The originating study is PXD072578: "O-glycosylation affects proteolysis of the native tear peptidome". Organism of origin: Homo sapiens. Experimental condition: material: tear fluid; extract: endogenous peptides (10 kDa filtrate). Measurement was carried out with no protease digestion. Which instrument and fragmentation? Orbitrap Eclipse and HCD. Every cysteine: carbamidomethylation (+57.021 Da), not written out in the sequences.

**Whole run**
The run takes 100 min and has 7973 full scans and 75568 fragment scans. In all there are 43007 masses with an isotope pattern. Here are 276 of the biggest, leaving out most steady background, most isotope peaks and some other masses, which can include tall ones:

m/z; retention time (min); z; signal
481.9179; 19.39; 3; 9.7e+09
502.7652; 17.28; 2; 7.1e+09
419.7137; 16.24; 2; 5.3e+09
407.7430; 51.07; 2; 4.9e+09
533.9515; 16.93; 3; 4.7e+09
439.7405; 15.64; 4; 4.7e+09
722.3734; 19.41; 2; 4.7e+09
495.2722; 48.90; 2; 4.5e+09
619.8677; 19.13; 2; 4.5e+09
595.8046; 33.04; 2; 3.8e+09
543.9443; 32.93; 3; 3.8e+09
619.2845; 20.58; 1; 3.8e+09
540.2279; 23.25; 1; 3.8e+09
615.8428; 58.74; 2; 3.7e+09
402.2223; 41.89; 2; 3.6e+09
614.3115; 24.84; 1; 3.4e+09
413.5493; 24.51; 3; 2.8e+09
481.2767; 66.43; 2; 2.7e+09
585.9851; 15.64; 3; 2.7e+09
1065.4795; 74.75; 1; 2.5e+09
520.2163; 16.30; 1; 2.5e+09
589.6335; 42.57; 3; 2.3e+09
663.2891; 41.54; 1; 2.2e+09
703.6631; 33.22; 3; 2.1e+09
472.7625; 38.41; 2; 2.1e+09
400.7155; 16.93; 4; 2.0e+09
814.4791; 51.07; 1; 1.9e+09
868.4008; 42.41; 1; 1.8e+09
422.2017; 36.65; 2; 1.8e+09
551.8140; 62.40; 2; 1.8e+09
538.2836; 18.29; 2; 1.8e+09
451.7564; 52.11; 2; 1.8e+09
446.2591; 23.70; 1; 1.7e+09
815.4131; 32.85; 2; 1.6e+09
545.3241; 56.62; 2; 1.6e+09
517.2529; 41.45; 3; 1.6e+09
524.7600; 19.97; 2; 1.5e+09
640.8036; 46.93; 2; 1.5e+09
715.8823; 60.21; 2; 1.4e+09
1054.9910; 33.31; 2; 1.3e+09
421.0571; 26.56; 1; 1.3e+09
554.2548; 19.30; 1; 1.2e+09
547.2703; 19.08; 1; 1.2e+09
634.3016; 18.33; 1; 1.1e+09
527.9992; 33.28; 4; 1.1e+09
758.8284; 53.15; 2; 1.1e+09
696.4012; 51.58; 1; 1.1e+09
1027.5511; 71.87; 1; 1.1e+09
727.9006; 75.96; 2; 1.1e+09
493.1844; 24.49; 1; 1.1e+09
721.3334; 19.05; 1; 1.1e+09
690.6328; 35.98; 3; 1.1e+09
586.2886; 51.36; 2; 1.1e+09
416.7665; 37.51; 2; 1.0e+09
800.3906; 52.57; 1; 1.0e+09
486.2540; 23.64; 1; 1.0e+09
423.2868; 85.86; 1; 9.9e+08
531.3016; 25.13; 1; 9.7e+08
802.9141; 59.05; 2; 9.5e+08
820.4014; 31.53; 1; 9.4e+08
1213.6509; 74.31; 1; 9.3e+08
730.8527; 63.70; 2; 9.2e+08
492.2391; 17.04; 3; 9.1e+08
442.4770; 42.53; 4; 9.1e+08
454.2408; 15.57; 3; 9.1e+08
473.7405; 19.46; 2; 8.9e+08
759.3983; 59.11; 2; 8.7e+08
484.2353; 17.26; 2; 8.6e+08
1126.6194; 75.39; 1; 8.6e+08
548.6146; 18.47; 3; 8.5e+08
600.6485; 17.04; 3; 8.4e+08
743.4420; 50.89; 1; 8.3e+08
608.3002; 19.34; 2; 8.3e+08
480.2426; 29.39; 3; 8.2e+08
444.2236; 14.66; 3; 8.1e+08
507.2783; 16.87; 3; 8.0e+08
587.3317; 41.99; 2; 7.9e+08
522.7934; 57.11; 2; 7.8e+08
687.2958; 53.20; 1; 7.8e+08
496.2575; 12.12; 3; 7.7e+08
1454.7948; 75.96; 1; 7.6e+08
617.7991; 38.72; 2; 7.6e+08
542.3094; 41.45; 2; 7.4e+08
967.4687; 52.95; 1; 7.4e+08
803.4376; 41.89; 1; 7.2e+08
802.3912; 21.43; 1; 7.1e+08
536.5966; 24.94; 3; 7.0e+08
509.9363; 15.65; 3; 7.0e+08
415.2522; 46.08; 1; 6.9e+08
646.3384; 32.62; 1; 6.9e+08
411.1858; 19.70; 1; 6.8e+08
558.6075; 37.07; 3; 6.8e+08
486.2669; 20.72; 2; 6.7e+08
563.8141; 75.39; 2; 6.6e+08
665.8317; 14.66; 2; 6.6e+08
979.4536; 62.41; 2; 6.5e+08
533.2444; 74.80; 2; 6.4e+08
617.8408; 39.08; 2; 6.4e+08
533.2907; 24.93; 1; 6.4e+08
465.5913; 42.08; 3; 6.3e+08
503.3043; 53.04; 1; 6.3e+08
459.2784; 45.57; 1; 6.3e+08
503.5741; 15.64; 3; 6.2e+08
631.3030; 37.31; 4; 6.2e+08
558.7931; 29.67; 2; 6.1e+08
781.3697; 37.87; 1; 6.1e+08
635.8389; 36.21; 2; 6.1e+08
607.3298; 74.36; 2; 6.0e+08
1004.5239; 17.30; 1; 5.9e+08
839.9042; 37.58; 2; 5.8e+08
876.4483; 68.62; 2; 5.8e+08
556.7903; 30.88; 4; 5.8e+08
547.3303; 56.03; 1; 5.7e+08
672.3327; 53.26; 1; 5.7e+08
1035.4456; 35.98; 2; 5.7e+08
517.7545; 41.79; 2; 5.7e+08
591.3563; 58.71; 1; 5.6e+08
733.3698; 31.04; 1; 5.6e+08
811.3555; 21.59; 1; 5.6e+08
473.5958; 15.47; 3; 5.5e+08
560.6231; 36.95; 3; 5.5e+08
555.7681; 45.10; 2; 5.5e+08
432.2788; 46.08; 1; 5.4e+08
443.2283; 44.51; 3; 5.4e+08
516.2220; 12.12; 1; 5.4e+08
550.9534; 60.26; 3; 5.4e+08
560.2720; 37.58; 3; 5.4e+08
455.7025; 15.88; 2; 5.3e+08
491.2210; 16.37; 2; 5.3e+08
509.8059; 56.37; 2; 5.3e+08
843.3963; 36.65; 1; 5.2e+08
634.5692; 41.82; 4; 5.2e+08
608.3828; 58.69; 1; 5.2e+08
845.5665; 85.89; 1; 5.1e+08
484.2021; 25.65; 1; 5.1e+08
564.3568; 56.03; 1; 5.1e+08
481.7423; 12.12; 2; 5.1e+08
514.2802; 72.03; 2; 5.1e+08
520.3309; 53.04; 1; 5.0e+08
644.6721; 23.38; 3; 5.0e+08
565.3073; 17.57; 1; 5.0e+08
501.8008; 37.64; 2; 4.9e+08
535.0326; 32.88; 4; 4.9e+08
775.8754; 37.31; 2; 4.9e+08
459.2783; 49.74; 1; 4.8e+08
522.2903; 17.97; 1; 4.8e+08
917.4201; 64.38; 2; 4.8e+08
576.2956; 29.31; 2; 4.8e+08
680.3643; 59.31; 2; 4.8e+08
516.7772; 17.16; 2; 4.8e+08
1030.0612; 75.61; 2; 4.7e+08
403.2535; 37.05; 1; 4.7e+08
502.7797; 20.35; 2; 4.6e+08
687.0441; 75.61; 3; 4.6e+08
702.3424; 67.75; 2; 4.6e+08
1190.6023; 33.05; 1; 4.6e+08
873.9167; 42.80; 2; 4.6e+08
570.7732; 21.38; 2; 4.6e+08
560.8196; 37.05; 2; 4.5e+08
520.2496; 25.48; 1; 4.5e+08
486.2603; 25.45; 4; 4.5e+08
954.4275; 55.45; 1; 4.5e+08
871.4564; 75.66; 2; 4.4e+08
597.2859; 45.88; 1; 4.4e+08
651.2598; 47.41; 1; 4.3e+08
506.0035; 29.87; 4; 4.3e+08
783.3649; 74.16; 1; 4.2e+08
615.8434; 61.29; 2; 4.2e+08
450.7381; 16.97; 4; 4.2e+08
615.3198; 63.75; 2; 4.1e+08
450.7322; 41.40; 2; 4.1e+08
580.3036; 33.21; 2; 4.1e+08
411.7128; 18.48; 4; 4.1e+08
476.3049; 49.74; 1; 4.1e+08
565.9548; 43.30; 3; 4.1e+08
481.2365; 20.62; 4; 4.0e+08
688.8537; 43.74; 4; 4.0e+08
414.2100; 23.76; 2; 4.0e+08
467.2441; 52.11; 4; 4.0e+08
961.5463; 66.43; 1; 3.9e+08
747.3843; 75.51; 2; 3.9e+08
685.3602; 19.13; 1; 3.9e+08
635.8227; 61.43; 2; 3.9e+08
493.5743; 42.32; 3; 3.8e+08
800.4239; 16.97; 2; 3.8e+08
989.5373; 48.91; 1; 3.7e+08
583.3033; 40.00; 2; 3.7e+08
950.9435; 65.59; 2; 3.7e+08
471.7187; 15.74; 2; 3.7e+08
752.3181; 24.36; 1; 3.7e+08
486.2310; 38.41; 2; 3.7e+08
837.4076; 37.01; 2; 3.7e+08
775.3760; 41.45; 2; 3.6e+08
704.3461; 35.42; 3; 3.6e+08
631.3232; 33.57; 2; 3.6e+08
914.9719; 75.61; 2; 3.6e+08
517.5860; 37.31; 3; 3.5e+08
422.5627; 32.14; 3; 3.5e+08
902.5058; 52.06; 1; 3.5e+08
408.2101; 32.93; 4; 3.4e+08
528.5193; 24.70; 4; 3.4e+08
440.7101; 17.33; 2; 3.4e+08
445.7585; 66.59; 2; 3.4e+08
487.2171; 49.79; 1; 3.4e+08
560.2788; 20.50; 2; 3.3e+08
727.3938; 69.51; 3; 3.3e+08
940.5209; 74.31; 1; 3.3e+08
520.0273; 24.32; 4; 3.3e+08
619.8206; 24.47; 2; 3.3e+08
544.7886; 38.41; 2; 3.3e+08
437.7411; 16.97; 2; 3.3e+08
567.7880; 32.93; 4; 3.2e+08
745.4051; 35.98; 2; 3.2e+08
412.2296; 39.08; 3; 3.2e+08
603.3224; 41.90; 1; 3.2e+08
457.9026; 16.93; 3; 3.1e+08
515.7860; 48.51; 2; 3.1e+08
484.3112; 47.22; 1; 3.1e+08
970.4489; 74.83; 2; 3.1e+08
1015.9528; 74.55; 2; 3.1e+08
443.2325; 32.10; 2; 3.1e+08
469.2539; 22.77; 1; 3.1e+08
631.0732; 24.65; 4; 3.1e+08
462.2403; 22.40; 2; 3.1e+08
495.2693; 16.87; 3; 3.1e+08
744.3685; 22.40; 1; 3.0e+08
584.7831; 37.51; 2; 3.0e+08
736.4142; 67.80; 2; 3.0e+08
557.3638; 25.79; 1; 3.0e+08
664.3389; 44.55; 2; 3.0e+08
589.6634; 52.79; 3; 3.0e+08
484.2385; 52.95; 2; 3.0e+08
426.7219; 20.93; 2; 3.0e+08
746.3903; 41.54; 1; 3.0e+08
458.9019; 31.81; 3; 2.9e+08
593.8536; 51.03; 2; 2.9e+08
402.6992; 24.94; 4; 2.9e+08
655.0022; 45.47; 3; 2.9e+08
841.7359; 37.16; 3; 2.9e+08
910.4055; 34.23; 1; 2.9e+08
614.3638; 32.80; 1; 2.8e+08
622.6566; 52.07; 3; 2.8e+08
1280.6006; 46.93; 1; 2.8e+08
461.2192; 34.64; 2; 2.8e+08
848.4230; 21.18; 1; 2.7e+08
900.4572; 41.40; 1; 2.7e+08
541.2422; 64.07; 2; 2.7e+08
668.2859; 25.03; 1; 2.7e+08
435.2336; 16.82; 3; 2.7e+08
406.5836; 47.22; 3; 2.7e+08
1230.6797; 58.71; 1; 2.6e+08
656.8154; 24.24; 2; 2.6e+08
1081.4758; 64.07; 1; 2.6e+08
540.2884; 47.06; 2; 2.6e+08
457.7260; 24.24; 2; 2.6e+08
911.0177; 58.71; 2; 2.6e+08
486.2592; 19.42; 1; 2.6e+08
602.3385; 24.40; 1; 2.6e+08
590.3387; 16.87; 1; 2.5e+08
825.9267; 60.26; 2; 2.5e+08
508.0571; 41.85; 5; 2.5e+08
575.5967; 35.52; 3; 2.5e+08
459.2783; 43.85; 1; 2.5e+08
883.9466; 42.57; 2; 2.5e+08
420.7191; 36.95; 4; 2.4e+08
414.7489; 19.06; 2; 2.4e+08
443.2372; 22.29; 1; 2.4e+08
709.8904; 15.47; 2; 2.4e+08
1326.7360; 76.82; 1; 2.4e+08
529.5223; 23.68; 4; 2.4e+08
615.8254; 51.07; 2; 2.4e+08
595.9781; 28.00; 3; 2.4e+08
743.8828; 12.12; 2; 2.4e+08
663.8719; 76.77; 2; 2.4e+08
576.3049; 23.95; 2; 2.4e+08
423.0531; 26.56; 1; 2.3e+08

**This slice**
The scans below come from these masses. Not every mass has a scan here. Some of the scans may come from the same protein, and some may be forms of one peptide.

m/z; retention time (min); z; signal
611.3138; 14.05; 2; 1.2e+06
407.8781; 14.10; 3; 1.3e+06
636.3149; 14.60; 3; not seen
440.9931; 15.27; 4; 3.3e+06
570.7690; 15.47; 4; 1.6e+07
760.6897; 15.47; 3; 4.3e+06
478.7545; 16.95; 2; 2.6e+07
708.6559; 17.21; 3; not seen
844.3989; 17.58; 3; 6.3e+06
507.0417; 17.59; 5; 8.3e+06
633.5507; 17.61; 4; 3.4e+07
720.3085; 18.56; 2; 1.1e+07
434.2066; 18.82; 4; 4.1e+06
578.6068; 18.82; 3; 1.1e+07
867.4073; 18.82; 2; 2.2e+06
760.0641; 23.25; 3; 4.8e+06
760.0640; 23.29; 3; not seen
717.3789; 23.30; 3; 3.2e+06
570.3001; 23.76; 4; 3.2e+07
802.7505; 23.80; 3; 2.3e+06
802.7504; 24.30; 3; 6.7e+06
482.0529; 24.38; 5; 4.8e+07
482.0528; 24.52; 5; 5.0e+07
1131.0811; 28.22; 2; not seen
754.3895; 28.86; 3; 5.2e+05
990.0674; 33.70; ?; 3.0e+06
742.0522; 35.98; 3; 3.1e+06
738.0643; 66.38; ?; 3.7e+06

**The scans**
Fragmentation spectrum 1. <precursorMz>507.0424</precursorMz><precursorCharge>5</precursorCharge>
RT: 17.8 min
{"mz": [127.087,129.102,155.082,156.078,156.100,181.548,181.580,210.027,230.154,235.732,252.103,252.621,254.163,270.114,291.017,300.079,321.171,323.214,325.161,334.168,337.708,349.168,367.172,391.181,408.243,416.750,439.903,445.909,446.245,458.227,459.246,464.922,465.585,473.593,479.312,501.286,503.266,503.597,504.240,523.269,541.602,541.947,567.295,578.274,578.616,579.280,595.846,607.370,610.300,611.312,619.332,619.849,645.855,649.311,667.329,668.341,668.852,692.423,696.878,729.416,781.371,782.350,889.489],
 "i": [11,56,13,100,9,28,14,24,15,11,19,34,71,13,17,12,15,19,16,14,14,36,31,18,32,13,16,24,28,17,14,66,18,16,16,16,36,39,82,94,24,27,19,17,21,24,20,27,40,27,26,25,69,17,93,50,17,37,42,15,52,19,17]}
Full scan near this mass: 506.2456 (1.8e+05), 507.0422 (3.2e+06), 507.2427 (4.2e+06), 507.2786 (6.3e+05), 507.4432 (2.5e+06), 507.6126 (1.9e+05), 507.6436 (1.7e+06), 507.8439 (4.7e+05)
Best hit: RPPGDSGNQDDGPQQRPPKPGGHH (fairly high, 90%)
From: Proline-rich protein 4 (PRR4, Q16378)
What each peak is: 127.087 internal PG-CO, 155.082 internal PG, 156.078 y1, 252.621 y5²⁺, 254.163 b2, 323.214 a3, 325.161 b7-H2O²⁺, 334.168 b7²⁺, 349.168 internal PGGH, 391.181 b8²⁺, 408.243 b4, 445.909 y12³⁺, 446.245 y12³⁺ isotope, 464.922 y13³⁺, 479.312 internal RPPK, 503.266 y14³⁺, 503.597 y14³⁺ isotope, 504.240 y5, 523.269 b5, 541.602 y15³⁺, 610.300 b6, 611.312 y11-NH3²⁺, 649.311 b7-H2O, 667.329 b7, 696.878 y13²⁺, 781.371 b8

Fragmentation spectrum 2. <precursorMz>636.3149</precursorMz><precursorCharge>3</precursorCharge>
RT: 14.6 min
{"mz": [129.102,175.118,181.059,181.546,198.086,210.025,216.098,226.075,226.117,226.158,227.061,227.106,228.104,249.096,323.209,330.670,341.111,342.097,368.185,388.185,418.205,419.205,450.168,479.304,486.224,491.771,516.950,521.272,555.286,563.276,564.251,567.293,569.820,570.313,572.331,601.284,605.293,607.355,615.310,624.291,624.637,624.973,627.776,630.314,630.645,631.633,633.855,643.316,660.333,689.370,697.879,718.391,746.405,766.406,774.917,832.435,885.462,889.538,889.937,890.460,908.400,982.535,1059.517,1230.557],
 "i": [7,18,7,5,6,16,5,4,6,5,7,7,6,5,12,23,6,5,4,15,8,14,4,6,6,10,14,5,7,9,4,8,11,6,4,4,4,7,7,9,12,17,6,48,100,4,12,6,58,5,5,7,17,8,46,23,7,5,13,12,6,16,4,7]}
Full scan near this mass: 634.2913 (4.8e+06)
Best hit: QDDGPQQRPPKPGGHHR (high, 99%)
From: Proline-rich protein 4 (PRR4, Q16378)
What each peak is: 175.118 y1, 216.098 a2, 226.117 internal PQ, 323.209 internal PPK, 330.670 y6²⁺, 341.111 b3-H2O, 342.097 b3-NH3, 486.224 internal PGGHH, 491.771 y9²⁺, 516.950 y14³⁺, 555.286 y15³⁺, 563.276 y5, 569.820 y10²⁺, 615.310 b11-H2O²⁺, 630.314 p-H2O³⁺, 630.645 p-NH3³⁺, 633.855 y11²⁺, 660.333 y6, 689.370 y12-NH3²⁺, 697.879 y12²⁺, 746.405 y13²⁺, 766.406 y14-NH3²⁺, 774.917 y14²⁺, 832.435 y15²⁺, 889.937 y16²⁺, 982.535 y9

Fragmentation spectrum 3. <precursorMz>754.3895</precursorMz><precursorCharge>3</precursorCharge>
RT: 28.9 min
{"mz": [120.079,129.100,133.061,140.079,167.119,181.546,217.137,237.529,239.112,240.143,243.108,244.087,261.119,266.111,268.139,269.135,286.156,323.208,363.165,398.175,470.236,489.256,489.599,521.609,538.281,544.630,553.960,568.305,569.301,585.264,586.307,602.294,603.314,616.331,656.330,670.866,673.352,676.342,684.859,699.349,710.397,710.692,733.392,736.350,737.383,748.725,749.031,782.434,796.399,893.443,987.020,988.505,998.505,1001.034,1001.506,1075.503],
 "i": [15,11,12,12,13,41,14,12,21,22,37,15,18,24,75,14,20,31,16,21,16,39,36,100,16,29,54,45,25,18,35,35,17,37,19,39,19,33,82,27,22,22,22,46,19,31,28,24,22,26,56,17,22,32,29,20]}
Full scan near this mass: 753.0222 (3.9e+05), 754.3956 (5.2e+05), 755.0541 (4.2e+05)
Best hit: (pyro)-QRPPKPGGHHRHPPPPPFQN (fairly high, 90%)
From: Proline-rich protein 4 (PRR4, Q16378)
What each peak is: 120.079 immonium F, 133.061 y1, 240.143 a2, 243.108 y2-H2O, 261.119 y2, 268.139 b2, 323.208 internal PPK, 538.281 b10²⁺, 585.264 y5-NH3, 602.294 y5, 616.331 b11²⁺, 676.342 b12-NH3²⁺, 684.859 b12²⁺, 699.349 y6, 733.392 b13²⁺, 748.725 p-NH3³⁺, 796.399 y7, 893.443 y8, 1001.034 b18²⁺

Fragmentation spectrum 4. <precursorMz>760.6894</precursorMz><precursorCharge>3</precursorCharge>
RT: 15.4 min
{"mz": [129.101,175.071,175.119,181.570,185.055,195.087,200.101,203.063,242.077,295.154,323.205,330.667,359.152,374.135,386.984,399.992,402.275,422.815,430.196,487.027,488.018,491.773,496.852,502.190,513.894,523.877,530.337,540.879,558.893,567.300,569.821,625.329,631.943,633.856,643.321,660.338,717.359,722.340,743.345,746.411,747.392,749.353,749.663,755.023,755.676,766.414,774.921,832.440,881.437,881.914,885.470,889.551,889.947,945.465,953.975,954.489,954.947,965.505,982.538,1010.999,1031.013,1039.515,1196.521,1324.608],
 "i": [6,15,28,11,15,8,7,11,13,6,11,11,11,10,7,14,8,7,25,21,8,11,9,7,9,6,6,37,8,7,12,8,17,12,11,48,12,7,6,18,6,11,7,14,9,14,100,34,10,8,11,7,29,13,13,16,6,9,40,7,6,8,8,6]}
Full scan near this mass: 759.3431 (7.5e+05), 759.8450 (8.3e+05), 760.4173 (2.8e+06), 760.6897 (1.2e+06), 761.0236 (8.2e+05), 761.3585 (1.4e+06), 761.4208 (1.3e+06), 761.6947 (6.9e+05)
Relative to scan 2, the neutral mass is about 373.12 Da heavier. The peaks in common include that scan's y9, y9²⁺, y10²⁺, y11²⁺, y13²⁺, y14²⁺, y15²⁺ and y16²⁺.
Best hit: DSGNQDDGPQQRPPKPGGHHR (high, 99%)
From: Proline-rich protein 4 (PRR4, Q16378)
What each peak is: 175.071 a2, 175.119 y1, 185.055 b2-H2O, 195.087 internal GH, 203.063 b2, 242.077 b3-H2O, 295.154 y2-NH3, 330.667 y6²⁺, 374.135 b4, 491.773 y9²⁺, 502.190 b5, 569.821 y10²⁺, 625.329 y11-NH3²⁺, 633.856 y11²⁺, 660.338 y6, 746.411 y13²⁺, 755.023 p-NH3³⁺, 766.414 y14-NH3²⁺, 774.921 y14²⁺, 832.440 y15²⁺, 881.437 y16-NH3²⁺, 885.470 y8, 889.947 y16²⁺, 945.465 y17-NH3²⁺, 953.975 y17²⁺, 965.505 y9-NH3, 982.538 y9, 1010.999 y18²⁺, 1039.515 y19²⁺

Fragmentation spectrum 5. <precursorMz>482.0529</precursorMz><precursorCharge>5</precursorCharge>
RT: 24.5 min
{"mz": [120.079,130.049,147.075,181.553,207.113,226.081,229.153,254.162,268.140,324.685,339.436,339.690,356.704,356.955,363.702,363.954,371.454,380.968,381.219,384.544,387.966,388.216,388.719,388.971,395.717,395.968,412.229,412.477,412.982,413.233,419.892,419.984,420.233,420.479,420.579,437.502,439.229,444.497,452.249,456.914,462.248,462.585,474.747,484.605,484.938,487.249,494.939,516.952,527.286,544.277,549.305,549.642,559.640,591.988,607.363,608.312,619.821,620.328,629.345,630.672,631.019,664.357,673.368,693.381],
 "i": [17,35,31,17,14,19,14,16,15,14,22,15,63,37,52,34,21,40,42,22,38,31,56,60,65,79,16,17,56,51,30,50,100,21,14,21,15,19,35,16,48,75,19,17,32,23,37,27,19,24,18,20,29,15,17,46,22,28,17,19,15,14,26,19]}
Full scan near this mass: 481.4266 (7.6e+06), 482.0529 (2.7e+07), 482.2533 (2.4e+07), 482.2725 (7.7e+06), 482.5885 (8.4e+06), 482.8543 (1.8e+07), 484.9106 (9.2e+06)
Best hit: QRPPKPGGHHRHPPPPPFQNQ (fairly high, 90%)
From: Proline-rich protein 4 (PRR4, Q16378)
What each peak is: 120.079 immonium F, 130.049 y1-NH3, 147.075 y1, 268.140 b2-NH3, 381.219 b7²⁺, 462.248 b4-NH3, 462.585 b12³⁺, 494.939 b13³⁺, 527.286 b14³⁺, 559.640 b15³⁺, 591.988 b16³⁺, 607.363 b5, 673.368 b18³⁺, 693.381 b12²⁺

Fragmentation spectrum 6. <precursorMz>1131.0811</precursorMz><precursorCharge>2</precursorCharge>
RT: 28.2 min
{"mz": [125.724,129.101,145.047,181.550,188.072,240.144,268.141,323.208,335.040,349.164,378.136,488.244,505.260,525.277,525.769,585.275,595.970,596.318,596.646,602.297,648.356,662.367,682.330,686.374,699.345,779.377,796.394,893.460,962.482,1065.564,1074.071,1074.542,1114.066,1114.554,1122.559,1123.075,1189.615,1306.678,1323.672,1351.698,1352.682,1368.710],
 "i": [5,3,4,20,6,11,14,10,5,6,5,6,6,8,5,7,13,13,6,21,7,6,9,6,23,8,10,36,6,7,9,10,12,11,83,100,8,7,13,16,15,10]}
Same neutral mass as scan 3, at another charge. Recurring here: that scan's b2, y5, y6, y7 and y8.
Best hit: (pyro)-QRPPKPGGHHRHPPPPPFQN (fairly high, 90%)
From: Proline-rich protein 4 (PRR4, Q16378)
What each peak is: 240.144 a2, 268.141 b2, 323.208 internal PPK, 349.164 internal PGGH, 585.275 y5-NH3, 602.297 y5, 682.330 y6-NH3, 699.345 y6, 779.377 y7-NH3, 796.394 y7, 893.460 y8, 1122.559 p-NH3²⁺, 1323.672 y11, 1351.698 b12-NH3, 1368.710 b12

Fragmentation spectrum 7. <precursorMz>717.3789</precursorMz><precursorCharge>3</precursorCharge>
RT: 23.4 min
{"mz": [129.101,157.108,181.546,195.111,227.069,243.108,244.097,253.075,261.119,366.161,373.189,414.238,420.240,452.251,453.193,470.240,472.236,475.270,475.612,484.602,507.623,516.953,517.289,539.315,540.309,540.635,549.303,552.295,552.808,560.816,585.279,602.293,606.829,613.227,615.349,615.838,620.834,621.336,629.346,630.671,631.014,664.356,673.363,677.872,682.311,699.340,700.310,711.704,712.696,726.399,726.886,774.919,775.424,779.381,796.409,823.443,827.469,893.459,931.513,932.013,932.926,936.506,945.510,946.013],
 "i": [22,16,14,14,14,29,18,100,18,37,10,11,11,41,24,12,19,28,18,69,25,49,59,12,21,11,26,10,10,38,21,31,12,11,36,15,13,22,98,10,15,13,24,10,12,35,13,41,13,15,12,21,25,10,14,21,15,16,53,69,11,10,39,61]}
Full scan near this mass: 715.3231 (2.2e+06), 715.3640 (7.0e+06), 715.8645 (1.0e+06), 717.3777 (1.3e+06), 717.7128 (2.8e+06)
Against scan 3, this peptide measures about 111.03 Da lighter. Recurring here: scan 3's y2, y5, y6, y7 and y8. Moved by the same mass, divided by the ion's charge: scan 3's b11²⁺ to 560.816 (b10²⁺ here), b12²⁺ to 629.346 (b11²⁺ here), b13²⁺ to 677.872 (b12²⁺ here), b18²⁺ to 945.510 (b17²⁺ here).
Best hit: RPPKPGGHHRHPPPPPFQN (fairly high, 90%)
From: Proline-rich protein 4 (PRR4, Q16378)
What each peak is: 243.108 y2-H2O, 244.097 y2-NH3, 261.119 y2, 373.189 internal PFQ, 414.238 b8²⁺, 470.240 internal PPFQ, 552.295 b10-NH3²⁺, 560.816 b10²⁺, 602.293 y5, 620.834 b11-NH3²⁺, 629.346 b11²⁺, 677.872 b12²⁺, 682.311 y6-NH3, 699.340 y6, 711.704 p-NH3³⁺, 726.399 b13²⁺, 774.919 b14²⁺, 775.424 b14²⁺ isotope, 779.381 y7-NH3, 796.409 y7, 823.443 b15²⁺, 827.469 b8, 893.459 y8, 936.506 b17-H2O²⁺, 945.510 b17²⁺, 946.013 b17²⁺ isotope

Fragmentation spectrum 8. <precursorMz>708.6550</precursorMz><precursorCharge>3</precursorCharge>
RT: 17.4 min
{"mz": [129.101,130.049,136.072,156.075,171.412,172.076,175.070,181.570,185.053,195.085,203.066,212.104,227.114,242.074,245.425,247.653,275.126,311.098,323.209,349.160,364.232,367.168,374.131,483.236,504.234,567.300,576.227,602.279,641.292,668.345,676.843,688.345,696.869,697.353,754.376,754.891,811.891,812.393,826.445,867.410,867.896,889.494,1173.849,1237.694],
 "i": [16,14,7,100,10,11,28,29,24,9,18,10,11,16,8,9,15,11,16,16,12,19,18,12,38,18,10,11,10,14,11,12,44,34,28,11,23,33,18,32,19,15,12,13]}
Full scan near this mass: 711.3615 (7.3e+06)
Against scan 4, the neutral mass is about 156.10 Da lighter. The peaks in common include scan 4's b2 and b4. Shifted by that mass, divided by the ion's charge: that scan's y6 to 504.234 (y5 here), y9 to 826.445 (y8 here), y13²⁺ to 668.345 (y12²⁺ here), y14²⁺ to 696.869 (y13²⁺ here), y15²⁺ to 754.376 (y14²⁺ here).
Best hit: DSGNQDDGPQQRPPKPGGHH (fairly high, 90%)
From: Proline-rich protein 4 (PRR4, Q16378)
What each peak is: 156.075 y1, 175.070 a2, 185.053 b2-H2O, 203.066 b2, 212.104 internal PGG, 242.074 b3-H2O, 275.126 y2-H2O, 323.209 internal PPK, 349.160 internal PGGH, 374.131 b4, 504.234 y5, 668.345 y12²⁺, 688.345 y13-NH3²⁺, 696.869 y13²⁺, 754.376 y14²⁺, 811.891 y15²⁺, 812.393 y15²⁺ isotope, 826.445 y8, 867.410 y16-NH3²⁺

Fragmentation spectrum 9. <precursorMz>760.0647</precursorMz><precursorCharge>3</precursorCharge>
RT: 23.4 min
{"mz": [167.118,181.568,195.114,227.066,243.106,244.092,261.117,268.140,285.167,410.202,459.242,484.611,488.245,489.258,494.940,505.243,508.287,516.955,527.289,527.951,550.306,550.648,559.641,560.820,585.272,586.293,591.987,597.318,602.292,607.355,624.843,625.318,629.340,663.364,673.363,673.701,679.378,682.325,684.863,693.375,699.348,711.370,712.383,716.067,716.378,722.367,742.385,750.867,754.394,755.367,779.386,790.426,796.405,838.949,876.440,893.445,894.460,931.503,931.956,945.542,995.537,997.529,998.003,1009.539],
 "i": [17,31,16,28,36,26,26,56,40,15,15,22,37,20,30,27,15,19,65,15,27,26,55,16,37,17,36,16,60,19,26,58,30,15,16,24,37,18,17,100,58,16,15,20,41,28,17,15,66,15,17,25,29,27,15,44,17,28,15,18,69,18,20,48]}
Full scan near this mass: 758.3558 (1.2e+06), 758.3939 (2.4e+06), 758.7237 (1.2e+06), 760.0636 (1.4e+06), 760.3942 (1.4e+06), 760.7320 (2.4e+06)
Relative to scan 6, this peptide measures about 17.02 Da heavier. The peaks in common include that scan's y5, y6, y7 and y8. Shifted by that mass: scan 6's b2 to 285.167.
Best hit: QRPPKPGGHHRHPPPPPFQN (fairly high, 90%)
From: Proline-rich protein 4 (PRR4, Q16378)
What each peak is: 167.118 internal PP-CO, 195.114 internal PP, 243.106 y2-H2O, 244.092 y2-NH3, 261.117 y2, 268.140 b2-NH3, 285.167 b2, 488.245 internal GHHR, 505.243 y4, 585.272 y5-NH3, 602.292 y5, 624.843 b11²⁺, 682.325 y6-NH3, 684.863 b12-NH3²⁺, 693.375 b12²⁺, 699.348 y6, 722.367 y12-NH3²⁺, 750.867 y13-NH3²⁺, 754.394 p-NH3³⁺, 779.386 y7-NH3, 790.426 b14²⁺, 796.405 y7, 838.949 b15²⁺, 876.440 y8-NH3, 893.445 y8, 997.529 y18²⁺, 1009.539 b18²⁺

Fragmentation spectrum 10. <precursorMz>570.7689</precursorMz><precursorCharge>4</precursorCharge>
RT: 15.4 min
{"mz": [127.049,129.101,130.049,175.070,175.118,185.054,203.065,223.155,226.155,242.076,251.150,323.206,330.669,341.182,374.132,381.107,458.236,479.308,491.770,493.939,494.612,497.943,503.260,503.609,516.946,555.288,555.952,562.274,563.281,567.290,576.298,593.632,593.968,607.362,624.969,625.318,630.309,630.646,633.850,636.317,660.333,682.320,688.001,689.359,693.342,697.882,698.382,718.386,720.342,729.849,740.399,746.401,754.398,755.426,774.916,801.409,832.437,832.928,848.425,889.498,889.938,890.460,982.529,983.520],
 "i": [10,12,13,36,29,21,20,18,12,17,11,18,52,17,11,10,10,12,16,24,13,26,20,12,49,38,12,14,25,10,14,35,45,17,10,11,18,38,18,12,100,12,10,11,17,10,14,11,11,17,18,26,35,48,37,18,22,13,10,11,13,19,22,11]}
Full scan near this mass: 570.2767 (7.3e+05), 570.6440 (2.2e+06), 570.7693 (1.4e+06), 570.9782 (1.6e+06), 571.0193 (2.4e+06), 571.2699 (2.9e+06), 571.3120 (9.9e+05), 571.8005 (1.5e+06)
Same neutral mass as scan 4, at another charge and at about the same time. The peaks in common include scan 4's y6²⁺, y9, y9²⁺, y11²⁺, y13²⁺, y14²⁺, y15²⁺ and y16²⁺.
Best hit: DSGNQDDGPQQRPPKPGGHHR (high, 99%)
From: Proline-rich protein 4 (PRR4, Q16378)
What each peak is: 175.070 a2, 175.118 y1, 185.054 b2-H2O, 203.065 b2, 226.155 internal PK, 242.076 b3-H2O, 323.206 internal PPK, 330.669 y6²⁺, 374.132 b4, 479.308 internal RPPK, 491.770 y9²⁺, 497.943 y13³⁺, 516.946 y14³⁺, 555.288 y15³⁺, 563.281 y5, 593.632 y16³⁺, 593.968 y16³⁺ isotope, 633.850 y11²⁺, 636.317 y17³⁺, 660.333 y6, 689.359 y12-NH3²⁺, 693.342 y19³⁺, 697.882 y12²⁺, 698.382 y12²⁺ isotope, 746.401 y13²⁺, 774.916 y14²⁺, 832.437 y15²⁺, 889.938 y16²⁺, 982.529 y9

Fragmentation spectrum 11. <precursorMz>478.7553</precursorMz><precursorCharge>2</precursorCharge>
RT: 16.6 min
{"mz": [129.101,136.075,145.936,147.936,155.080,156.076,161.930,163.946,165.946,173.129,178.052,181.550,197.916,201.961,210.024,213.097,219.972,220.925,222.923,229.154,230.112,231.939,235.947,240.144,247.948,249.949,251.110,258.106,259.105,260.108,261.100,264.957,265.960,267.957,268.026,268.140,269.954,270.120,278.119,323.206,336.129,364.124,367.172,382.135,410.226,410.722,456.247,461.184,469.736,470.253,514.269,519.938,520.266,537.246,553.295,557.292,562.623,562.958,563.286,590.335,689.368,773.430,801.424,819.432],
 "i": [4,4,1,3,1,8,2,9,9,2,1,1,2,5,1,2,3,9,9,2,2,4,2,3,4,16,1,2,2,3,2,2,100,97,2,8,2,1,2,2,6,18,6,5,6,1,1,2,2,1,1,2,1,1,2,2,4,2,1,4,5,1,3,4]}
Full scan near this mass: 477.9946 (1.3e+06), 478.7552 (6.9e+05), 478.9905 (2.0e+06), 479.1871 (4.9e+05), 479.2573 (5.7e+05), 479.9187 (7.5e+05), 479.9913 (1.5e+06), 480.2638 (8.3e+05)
Best hit: (pyro)-QRPPKPGGH (fairly high, 90%)
From: Proline-rich protein 4 (PRR4, Q16378)
What each peak is: 156.076 y1, 213.097 y2, 240.144 a2, 251.110 b2-NH3, 268.140 b2, 270.120 y3, 367.172 y4, 590.335 b5, 689.368 y7, 801.424 b8

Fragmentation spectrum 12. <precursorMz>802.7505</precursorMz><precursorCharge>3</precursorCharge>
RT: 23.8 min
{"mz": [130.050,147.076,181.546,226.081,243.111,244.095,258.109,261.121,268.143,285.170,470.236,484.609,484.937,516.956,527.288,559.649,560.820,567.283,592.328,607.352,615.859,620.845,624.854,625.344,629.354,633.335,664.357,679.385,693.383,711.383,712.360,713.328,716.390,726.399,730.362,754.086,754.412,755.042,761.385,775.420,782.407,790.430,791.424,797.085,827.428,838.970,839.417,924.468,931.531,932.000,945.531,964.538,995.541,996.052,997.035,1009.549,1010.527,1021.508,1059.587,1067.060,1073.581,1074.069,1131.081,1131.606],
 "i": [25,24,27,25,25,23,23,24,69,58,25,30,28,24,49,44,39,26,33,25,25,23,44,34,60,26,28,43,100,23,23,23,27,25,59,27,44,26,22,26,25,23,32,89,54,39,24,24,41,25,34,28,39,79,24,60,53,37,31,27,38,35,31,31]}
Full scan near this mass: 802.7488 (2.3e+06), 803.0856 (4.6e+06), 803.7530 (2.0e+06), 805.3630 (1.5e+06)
Relative to scan 9, the neutral mass is about 128.06 Da heavier. Recurring here: scan 9's b2, b11²⁺, b12²⁺, b14²⁺ and b18²⁺. Moved by the same mass: that scan's y5 to 730.362 (y6 here), y7 to 924.468 (y8 here), y8 to 1021.508 (y9 here).
Best hit: QRPPKPGGHHRHPPPPPFQNQ (fairly high, 90%)
From: Proline-rich protein 4 (PRR4, Q16378)
What each peak is: 130.050 y1-NH3, 147.076 y1, 243.111 y2-H2O, 244.095 y2-NH3, 261.121 y2, 268.143 b2-NH3, 285.170 b2, 624.854 b11²⁺, 664.357 internal PPPPFQ, 693.383 b12²⁺, 713.328 y6-NH3, 730.362 y6, 790.430 b14²⁺, 797.085 p-NH3³⁺, 827.428 y7, 838.970 b15²⁺, 924.468 y8, 1009.549 b18²⁺, 1021.508 y9, 1073.581 b19²⁺, 1131.081 y20-NH3²⁺

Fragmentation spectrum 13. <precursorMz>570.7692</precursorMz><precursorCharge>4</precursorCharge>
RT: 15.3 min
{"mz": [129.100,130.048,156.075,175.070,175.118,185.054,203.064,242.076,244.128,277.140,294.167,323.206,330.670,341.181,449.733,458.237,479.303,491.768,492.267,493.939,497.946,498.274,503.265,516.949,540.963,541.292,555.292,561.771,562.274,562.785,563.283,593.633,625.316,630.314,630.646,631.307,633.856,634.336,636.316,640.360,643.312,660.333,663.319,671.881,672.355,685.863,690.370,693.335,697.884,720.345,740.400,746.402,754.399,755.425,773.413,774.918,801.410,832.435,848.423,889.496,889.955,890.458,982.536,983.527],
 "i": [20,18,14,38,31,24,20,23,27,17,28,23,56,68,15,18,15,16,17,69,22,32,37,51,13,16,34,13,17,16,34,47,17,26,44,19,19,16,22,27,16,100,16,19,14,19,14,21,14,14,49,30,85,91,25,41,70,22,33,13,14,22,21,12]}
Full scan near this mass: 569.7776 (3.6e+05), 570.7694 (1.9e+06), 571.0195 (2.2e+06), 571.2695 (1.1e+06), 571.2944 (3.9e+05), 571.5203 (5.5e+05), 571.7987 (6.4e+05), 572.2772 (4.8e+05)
Same precursor as scan 10 and at about the same time. Recurring here: scan 10's y14²⁺, y14³⁺, y15²⁺, y15³⁺, y16²⁺, y16³⁺, y17³⁺ and y19³⁺.
Best hit: DSGNQDDGPQQRPPKPGGHHR (high, 99%)
From: Proline-rich protein 4 (PRR4, Q16378)
What each peak is: 175.070 a2, 175.118 y1, 185.054 b2-H2O, 203.064 b2, 242.076 b3-H2O, 294.167 y2-H2O, 330.670 y6²⁺, 491.768 y9²⁺, 492.267 y9²⁺ isotope, 497.946 y13³⁺, 516.949 y14³⁺, 555.292 y15³⁺, 563.283 y5, 593.633 y16³⁺, 633.856 y11²⁺, 636.316 y17³⁺, 643.312 y6-NH3, 660.333 y6, 693.335 y19³⁺, 697.884 y12²⁺, 746.402 y13²⁺, 774.918 y14²⁺, 832.435 y15²⁺, 889.955 y16²⁺, 890.458 y16²⁺ isotope, 982.536 y9

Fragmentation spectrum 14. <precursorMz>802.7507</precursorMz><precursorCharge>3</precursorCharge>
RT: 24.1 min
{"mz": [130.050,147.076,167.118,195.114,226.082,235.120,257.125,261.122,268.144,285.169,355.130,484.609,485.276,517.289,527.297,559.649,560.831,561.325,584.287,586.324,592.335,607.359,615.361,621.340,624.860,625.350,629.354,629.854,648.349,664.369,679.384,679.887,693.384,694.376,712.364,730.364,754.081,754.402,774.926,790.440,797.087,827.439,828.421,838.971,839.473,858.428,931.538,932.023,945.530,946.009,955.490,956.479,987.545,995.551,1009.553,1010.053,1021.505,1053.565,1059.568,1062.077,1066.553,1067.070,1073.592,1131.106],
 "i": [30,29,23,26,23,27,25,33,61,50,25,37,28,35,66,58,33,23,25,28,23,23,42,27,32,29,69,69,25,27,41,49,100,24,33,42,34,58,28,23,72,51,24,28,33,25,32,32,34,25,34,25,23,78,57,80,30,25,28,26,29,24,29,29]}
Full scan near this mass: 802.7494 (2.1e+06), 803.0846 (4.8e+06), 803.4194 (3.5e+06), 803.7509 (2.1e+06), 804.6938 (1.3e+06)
The same precursor as scan 12 and at about the same time. Shared peaks include scan 12's b14²⁺, b15²⁺, b18²⁺, b19²⁺, y1, y2, y6 and y9.
Best hit: QRPPKPGGHHRHPPPPPFQNQ (fairly high, 90%)
From: Proline-rich protein 4 (PRR4, Q16378)
What each peak is: 130.050 y1-NH3, 147.076 y1, 261.122 y2, 268.144 b2-NH3, 285.169 b2, 584.287 internal PPFQN, 607.359 b5, 624.860 b11²⁺, 693.384 b12²⁺, 730.364 y6, 790.440 b14²⁺, 797.087 p-NH3³⁺, 838.971 b15²⁺, 839.473 b15²⁺ isotope, 1009.553 b18²⁺, 1010.053 b18²⁺ isotope, 1021.505 y9, 1073.592 b19²⁺, 1131.106 y20-NH3²⁺

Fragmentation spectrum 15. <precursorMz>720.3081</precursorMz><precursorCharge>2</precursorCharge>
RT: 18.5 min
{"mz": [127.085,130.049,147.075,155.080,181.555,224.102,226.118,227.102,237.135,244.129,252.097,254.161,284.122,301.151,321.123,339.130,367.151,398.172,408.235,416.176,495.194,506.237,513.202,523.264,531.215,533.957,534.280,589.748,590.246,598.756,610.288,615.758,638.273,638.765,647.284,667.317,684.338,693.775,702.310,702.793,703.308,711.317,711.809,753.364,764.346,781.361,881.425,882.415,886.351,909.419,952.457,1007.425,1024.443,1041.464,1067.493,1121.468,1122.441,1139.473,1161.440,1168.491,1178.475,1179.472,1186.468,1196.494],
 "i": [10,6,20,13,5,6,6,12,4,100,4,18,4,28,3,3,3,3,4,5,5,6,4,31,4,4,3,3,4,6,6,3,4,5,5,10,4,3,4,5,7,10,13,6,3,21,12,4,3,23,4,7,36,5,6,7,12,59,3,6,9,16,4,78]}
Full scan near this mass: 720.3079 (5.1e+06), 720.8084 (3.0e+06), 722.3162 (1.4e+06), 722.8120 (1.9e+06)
Relative to scan 1, the neutral mass is about 1091.57 Da lighter. The peaks in common include scan 1's b2, b4, b5, b6, b7 and b8.
Best hit: RPPGDSGNQDDGPQ (high, 99%)
From: Proline-rich protein 4 (PRR4, Q16378)
What each peak is: 127.085 internal PG-CO, 130.049 y1-NH3, 147.075 y1, 155.080 internal PG, 226.118 y2-H2O, 227.102 y2-NH3, 237.135 b2-NH3, 244.129 y2, 254.161 b2, 284.122 y3-NH3, 301.151 y3, 398.172 y4-H2O, 408.235 b4, 416.176 y4, 506.237 b5-NH3, 513.202 y5-H2O, 523.264 b5, 589.748 b12-H2O²⁺, 590.246 b12-NH3²⁺, 598.756 b12²⁺, 610.288 b6, 638.273 b13-H2O²⁺, 638.765 b13-NH3²⁺, 647.284 b13²⁺, 667.317 b7, 711.317 p-H2O²⁺, 711.809 p-NH3²⁺, 753.364 a8, 781.361 b8, 881.425 a9, 909.419 b9, 1007.425 b10-NH3, 1024.443 b10, 1121.468 b11-H2O, 1122.441 b11-NH3, 1139.473 b11, 1178.475 b12-H2O, 1179.472 b12-NH3, 1186.468 y12, 1196.494 b12

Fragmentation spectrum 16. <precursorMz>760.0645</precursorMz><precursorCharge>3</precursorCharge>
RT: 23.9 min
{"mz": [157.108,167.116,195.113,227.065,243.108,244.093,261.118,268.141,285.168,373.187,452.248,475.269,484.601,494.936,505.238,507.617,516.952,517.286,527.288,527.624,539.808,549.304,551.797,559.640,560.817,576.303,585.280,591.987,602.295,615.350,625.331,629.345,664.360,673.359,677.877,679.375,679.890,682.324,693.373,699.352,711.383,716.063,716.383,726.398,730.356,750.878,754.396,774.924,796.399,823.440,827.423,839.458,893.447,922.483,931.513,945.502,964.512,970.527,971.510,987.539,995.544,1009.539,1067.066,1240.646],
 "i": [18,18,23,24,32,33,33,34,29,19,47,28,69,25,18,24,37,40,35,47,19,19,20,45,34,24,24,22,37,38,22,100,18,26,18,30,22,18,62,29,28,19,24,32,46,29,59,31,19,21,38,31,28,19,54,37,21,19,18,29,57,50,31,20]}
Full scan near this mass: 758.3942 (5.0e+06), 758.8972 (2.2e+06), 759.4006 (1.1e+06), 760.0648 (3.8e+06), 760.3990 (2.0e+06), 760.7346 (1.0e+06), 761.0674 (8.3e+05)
Same precursor as scan 9 and at about the same time. Recurring here: that scan's b12²⁺, b18²⁺, y2, y4, y5, y6, y7 and y8.
Best hit: QRPPKPGGHHRHPPPPPFQN (fairly high, 85%) or RPPKPGGHHRHPPPPPFQNQ (very low, 5%)
The fragments do not clearly separate these candidates.
From: Proline-rich protein 4 (PRR4, Q16378)
What each peak is under the best match: 243.108 y2-H2O, 244.093 y2-NH3, 261.118 y2, 268.141 b2-NH3, 285.168 b2, 373.187 internal PFQ, 505.238 y4, 602.295 y5, 682.324 y6-NH3, 693.373 b12²⁺, 699.352 y6, 750.878 y13-NH3²⁺, 754.396 p-NH3³⁺, 796.399 y7, 893.447 y8, 1009.539 b18²⁺, 1067.066 y19-NH3²⁺

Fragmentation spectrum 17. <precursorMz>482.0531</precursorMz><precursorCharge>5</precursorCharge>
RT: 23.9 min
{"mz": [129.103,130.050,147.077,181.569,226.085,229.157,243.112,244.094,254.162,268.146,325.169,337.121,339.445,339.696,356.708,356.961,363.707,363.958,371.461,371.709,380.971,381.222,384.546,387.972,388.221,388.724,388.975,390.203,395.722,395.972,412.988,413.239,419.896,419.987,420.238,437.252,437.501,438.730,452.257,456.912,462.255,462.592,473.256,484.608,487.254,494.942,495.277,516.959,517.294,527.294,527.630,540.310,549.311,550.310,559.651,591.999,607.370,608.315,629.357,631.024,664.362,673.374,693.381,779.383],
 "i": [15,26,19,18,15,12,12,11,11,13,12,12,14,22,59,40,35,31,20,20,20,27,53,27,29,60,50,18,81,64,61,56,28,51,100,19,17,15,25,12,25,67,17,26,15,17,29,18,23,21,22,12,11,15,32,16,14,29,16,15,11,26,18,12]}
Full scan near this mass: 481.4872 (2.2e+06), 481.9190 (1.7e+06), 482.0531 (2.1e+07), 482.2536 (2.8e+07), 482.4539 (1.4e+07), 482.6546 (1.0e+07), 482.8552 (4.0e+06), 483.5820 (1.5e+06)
The same precursor as scan 5. The peaks in common include scan 5's b12²⁺, b12³⁺, b13³⁺, b14³⁺, b15³⁺, b16³⁺, b18³⁺ and y1.
Best hit: QRPPKPGGHHRHPPPPPFQNQ (fairly high, 90%)
From: Proline-rich protein 4 (PRR4, Q16378)
What each peak is: 130.050 y1-NH3, 147.077 y1, 243.112 y2-H2O, 244.094 y2-NH3, 268.146 b2-NH3, 381.222 b7²⁺, 462.255 b4-NH3, 462.592 b12³⁺, 494.942 b13³⁺, 495.277 b13³⁺ isotope, 527.294 b14³⁺, 527.630 b14³⁺ isotope, 559.651 b15³⁺, 591.999 b16³⁺, 607.370 b5, 673.374 b18³⁺, 693.381 b12²⁺

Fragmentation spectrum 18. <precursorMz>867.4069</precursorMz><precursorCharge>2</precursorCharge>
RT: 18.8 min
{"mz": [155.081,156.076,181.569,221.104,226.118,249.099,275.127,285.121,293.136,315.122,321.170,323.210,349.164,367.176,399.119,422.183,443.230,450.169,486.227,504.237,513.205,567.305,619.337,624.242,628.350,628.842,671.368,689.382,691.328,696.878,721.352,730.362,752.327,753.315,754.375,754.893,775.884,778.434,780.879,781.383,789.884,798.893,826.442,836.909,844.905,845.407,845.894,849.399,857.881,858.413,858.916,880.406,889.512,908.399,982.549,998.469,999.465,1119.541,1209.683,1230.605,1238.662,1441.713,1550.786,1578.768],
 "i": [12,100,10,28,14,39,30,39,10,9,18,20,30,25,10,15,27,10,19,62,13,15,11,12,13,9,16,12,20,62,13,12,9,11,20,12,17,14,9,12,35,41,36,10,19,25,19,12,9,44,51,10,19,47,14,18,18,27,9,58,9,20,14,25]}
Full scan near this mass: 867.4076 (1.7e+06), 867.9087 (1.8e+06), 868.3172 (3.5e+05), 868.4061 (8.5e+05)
Against scan 8, the neutral mass is about 390.14 Da lighter. Recurring here: scan 8's y1, y5, y8, y13²⁺ and y14²⁺.
Best hit: (pyro)-QDDGPQQRPPKPGGHH (high, 99%)
From: Proline-rich protein 4 (PRR4, Q16378)
What each peak is: 156.076 y1, 275.127 y2-H2O, 293.136 y2, 323.210 internal PPK, 349.164 internal PGGH, 399.119 b4, 504.237 y5, 624.242 b6, 696.878 y13²⁺, 721.352 b14²⁺, 754.375 y14²⁺, 780.879 b15-H2O²⁺, 781.383 b15-NH3²⁺, 789.884 b15²⁺, 826.442 y8, 858.413 p-H2O²⁺, 858.916 p-NH3²⁺, 880.406 a8, 908.399 b8, 982.549 y9, 1230.605 b11, 1238.662 y11, 1441.713 b14, 1578.768 b15

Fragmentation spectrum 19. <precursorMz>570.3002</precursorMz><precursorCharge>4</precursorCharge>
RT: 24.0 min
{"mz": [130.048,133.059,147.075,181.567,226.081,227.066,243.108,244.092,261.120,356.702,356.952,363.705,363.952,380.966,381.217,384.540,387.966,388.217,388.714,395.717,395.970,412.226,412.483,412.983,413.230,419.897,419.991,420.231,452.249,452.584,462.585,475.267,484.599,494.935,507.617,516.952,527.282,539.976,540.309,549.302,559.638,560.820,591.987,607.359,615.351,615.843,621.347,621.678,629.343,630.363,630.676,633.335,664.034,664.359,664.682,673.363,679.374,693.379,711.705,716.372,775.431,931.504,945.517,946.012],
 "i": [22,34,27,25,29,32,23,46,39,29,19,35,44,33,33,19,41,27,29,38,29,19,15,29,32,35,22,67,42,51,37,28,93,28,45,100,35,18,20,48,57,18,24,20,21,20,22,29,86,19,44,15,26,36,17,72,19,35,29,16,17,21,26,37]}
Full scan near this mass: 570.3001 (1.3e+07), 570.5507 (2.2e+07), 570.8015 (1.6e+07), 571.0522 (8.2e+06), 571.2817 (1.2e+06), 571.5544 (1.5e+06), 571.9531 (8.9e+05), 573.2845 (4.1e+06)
Against scan 5, the neutral mass is about 128.06 Da lighter. The peaks in common include scan 5's y1. Moved by the same mass, divided by the ion's charge: scan 5's b12²⁺ to 629.343 (b11²⁺ here), b12³⁺ to 419.897 (b11³⁺ here), b13³⁺ to 452.249 (b12³⁺ here), b14³⁺ to 484.599 (b13³⁺ here), b15³⁺ to 516.952 (b14³⁺ here).
Best hit: RPPKPGGHHRHPPPPPFQNQ (fairly high, 90%)
From: Proline-rich protein 4 (PRR4, Q16378)
What each peak is: 130.048 y1-NH3, 147.075 y1, 243.108 y2-H2O, 244.092 y2-NH3, 261.120 y2, 419.897 b11³⁺, 452.249 b12³⁺, 452.584 b12³⁺ isotope, 484.599 b13³⁺, 516.952 b14³⁺, 549.302 b15³⁺, 560.820 b10²⁺, 629.343 b11²⁺, 630.676 b17³⁺, 633.335 internal PPPPPF, 673.363 b18³⁺, 945.517 b17²⁺, 946.012 b17²⁺ isotope

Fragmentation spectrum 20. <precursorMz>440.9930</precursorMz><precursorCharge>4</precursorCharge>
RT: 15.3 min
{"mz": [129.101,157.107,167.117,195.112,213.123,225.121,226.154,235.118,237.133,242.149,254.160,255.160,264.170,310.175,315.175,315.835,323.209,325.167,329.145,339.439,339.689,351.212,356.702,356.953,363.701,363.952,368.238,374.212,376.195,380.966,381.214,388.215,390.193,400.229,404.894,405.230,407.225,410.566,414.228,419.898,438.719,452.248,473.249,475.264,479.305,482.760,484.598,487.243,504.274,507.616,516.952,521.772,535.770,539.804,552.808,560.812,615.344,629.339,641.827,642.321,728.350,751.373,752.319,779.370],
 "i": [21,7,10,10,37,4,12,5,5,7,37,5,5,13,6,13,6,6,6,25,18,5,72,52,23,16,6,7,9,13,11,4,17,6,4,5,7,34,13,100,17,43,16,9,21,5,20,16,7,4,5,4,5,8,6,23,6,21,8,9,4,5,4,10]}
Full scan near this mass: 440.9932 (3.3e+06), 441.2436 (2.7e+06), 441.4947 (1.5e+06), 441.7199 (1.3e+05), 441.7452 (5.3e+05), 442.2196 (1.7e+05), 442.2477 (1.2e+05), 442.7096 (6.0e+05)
Relative to scan 7, the neutral mass is about 389.17 Da lighter. The peaks in common include that scan's b8²⁺, b10²⁺ and b11²⁺. Shifted by that mass: that scan's y5 to 213.123 (y2 here), y6 to 310.175 (y3 here), y8 to 504.274 (y5 here).
Best hit: RPPKPGGHHRHPPPPP (high, 99%)
From: Proline-rich protein 4 (PRR4, Q16378)
What each peak is: 195.112 y2-H2O, 213.123 y2, 226.154 internal PK, 235.118 internal HP, 237.133 b2-NH3, 254.160 b2, 310.175 y3, 323.209 internal PPK, 351.212 b3, 374.212 b10³⁺, 405.230 b8-H2O²⁺, 407.225 y4, 414.228 b8²⁺, 419.898 b11³⁺, 452.248 b12³⁺, 479.305 b4, 482.760 b9²⁺, 484.598 b13³⁺, 504.274 y5, 516.952 b14³⁺, 560.812 b10²⁺, 629.339 b11²⁺, 641.827 y12²⁺, 642.321 internal PGGHHR

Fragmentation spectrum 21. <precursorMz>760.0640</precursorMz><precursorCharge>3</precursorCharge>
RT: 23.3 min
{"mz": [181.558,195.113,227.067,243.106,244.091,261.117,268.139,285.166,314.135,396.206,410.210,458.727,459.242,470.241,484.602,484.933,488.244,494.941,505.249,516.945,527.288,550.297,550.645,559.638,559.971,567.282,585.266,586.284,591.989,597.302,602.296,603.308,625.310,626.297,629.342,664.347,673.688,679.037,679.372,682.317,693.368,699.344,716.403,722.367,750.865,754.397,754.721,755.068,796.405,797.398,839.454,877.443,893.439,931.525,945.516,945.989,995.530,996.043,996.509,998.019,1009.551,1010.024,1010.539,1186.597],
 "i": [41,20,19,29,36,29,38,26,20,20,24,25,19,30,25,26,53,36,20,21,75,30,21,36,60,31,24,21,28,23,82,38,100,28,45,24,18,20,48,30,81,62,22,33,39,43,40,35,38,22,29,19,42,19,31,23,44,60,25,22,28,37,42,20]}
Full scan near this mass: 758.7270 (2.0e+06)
The same precursor as scan 16. Shared peaks include scan 16's b12²⁺, b18²⁺, y2, y4, y5, y6, y7 and y8.
Best hit: QRPPKPGGHHRHPPPPPFQN (fairly high, 90%)
From: Proline-rich protein 4 (PRR4, Q16378)
What each peak is: 243.106 y2-H2O, 244.091 y2-NH3, 261.117 y2, 268.139 b2-NH3, 285.166 b2, 470.241 internal PPFQ, 488.244 internal GHHR, 505.249 y4, 585.266 y5-NH3, 602.296 y5, 664.347 internal PPPPFQ, 682.317 y6-NH3, 693.368 b12²⁺, 699.344 y6, 722.367 y12-NH3²⁺, 750.865 y13-NH3²⁺, 754.397 p-NH3³⁺, 796.405 y7, 893.439 y8, 1009.551 b18²⁺, 1186.597 y10

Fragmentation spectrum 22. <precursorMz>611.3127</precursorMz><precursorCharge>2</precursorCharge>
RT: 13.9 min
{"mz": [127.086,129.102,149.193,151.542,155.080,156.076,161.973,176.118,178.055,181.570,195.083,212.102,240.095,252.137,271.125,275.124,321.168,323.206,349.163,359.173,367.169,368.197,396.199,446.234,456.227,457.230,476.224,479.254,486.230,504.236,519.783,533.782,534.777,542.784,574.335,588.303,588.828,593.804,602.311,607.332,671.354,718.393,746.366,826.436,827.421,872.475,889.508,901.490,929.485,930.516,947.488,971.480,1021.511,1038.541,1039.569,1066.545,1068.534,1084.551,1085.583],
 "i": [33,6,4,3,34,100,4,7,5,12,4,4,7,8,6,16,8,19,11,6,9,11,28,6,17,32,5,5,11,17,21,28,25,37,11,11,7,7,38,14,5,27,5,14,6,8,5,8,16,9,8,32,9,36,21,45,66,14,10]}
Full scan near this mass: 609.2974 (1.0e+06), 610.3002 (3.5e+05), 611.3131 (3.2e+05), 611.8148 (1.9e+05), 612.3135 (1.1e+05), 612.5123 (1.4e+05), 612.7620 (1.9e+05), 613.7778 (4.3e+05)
Compared with scan 18, the neutral mass is about 512.19 Da lighter. Shared peaks include scan 18's y1, y5 and y8. Moved by the same mass, divided by the ion's charge: that scan's b15²⁺ to 533.782 (b10²⁺ here).
Best hit: (pyro)-QQRPPKPGGHH (high, 99%)
From: Proline-rich protein 4 (PRR4, Q16378)
What each peak is: 156.076 y1, 212.102 a2, 240.095 b2, 275.124 y2-H2O, 323.206 internal PPK, 349.163 internal PGGH, 396.199 b3, 476.224 b4-NH3, 504.236 y5, 533.782 b10²⁺, 602.311 p-H2O²⁺, 718.393 b6, 826.436 y8, 872.475 b8, 929.485 b9, 1066.545 b10

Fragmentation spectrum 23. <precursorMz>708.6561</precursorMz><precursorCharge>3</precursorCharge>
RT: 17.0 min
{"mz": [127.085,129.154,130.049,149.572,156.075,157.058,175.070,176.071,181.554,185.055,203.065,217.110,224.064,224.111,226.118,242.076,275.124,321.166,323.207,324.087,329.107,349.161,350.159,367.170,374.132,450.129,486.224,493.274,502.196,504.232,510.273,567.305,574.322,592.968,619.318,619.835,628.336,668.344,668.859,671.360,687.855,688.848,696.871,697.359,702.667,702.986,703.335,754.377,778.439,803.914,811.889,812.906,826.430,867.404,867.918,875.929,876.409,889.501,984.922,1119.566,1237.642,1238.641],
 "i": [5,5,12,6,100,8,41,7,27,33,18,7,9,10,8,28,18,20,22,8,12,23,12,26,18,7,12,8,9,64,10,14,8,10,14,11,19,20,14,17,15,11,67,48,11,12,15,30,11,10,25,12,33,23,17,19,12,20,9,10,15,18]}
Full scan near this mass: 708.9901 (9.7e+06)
The same precursor as scan 8 and at about the same time. The peaks in common include that scan's b4, y1, y5, y8, y12²⁺, y13²⁺, y14²⁺ and y15²⁺.
Best hit: DSGNQDDGPQQRPPKPGGHH (high, 99%)
From: Proline-rich protein 4 (PRR4, Q16378)
What each peak is: 156.075 y1, 175.070 a2, 176.071 a2 isotope, 185.055 b2-H2O, 203.065 b2, 226.118 internal PQ, 242.076 b3-H2O, 275.124 y2-H2O, 323.207 internal PPK, 349.161 internal PGGH, 350.159 y3, 374.132 b4, 502.196 b5, 504.232 y5, 619.835 y11²⁺, 668.344 y12²⁺, 696.871 y13²⁺, 702.667 p-H2O³⁺, 702.986 p-NH3³⁺, 754.377 y14²⁺, 811.889 y15²⁺, 826.430 y8, 867.404 y16-NH3²⁺, 875.929 y16²⁺, 1238.641 y11

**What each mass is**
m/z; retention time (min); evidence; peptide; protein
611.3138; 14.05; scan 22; (pyro)-QQRPPKPGGHH; PRR4
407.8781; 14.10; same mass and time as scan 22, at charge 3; (pyro)-QQRPPKPGGHH; PRR4
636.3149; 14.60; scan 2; QDDGPQQRPPKPGGHHR; PRR4
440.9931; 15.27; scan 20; RPPKPGGHHRHPPPPP; PRR4
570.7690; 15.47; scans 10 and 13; DSGNQDDGPQQRPPKPGGHHR; PRR4
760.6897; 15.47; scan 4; DSGNQDDGPQQRPPKPGGHHR; PRR4
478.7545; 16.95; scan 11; (pyro)-QRPPKPGGH; PRR4
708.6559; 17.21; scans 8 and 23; DSGNQDDGPQQRPPKPGGHH; PRR4
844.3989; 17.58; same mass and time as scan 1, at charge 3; RPPGDSGNQDDGPQQRPPKPGGHH; PRR4
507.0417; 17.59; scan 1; RPPGDSGNQDDGPQQRPPKPGGHH; PRR4
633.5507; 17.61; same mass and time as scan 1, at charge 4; RPPGDSGNQDDGPQQRPPKPGGHH; PRR4
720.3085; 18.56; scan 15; RPPGDSGNQDDGPQ; PRR4
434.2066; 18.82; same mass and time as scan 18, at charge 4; (pyro)-QDDGPQQRPPKPGGHH; PRR4
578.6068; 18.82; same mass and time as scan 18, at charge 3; (pyro)-QDDGPQQRPPKPGGHH; PRR4
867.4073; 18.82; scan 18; (pyro)-QDDGPQQRPPKPGGHH; PRR4
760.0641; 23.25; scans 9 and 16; QRPPKPGGHHRHPPPPPFQN; PRR4
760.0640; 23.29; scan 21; QRPPKPGGHHRHPPPPPFQN; PRR4
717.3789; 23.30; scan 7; RPPKPGGHHRHPPPPPFQN; PRR4
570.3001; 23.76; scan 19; RPPKPGGHHRHPPPPPFQNQ; PRR4
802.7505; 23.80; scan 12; QRPPKPGGHHRHPPPPPFQNQ; PRR4
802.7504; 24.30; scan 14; QRPPKPGGHHRHPPPPPFQNQ; PRR4
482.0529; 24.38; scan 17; QRPPKPGGHHRHPPPPPFQNQ; PRR4
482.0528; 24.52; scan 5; QRPPKPGGHHRHPPPPPFQNQ; PRR4
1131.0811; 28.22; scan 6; (pyro)-QRPPKPGGHHRHPPPPPFQN; PRR4
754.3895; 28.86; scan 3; (pyro)-QRPPKPGGHHRHPPPPPFQN; PRR4
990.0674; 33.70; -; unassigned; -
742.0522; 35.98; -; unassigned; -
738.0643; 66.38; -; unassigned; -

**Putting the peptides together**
- Scans 1, 2, 3, 4, 5, 6, 7, 8, 9, 10, 11, 12, 13, 14, 15, 16, 17, 18, 19, 20, 21, 22 and 23: 13 peptides of Proline-rich protein 4 (PRR4, Q16378). These scans cover residues 57-91 of its 134 residues.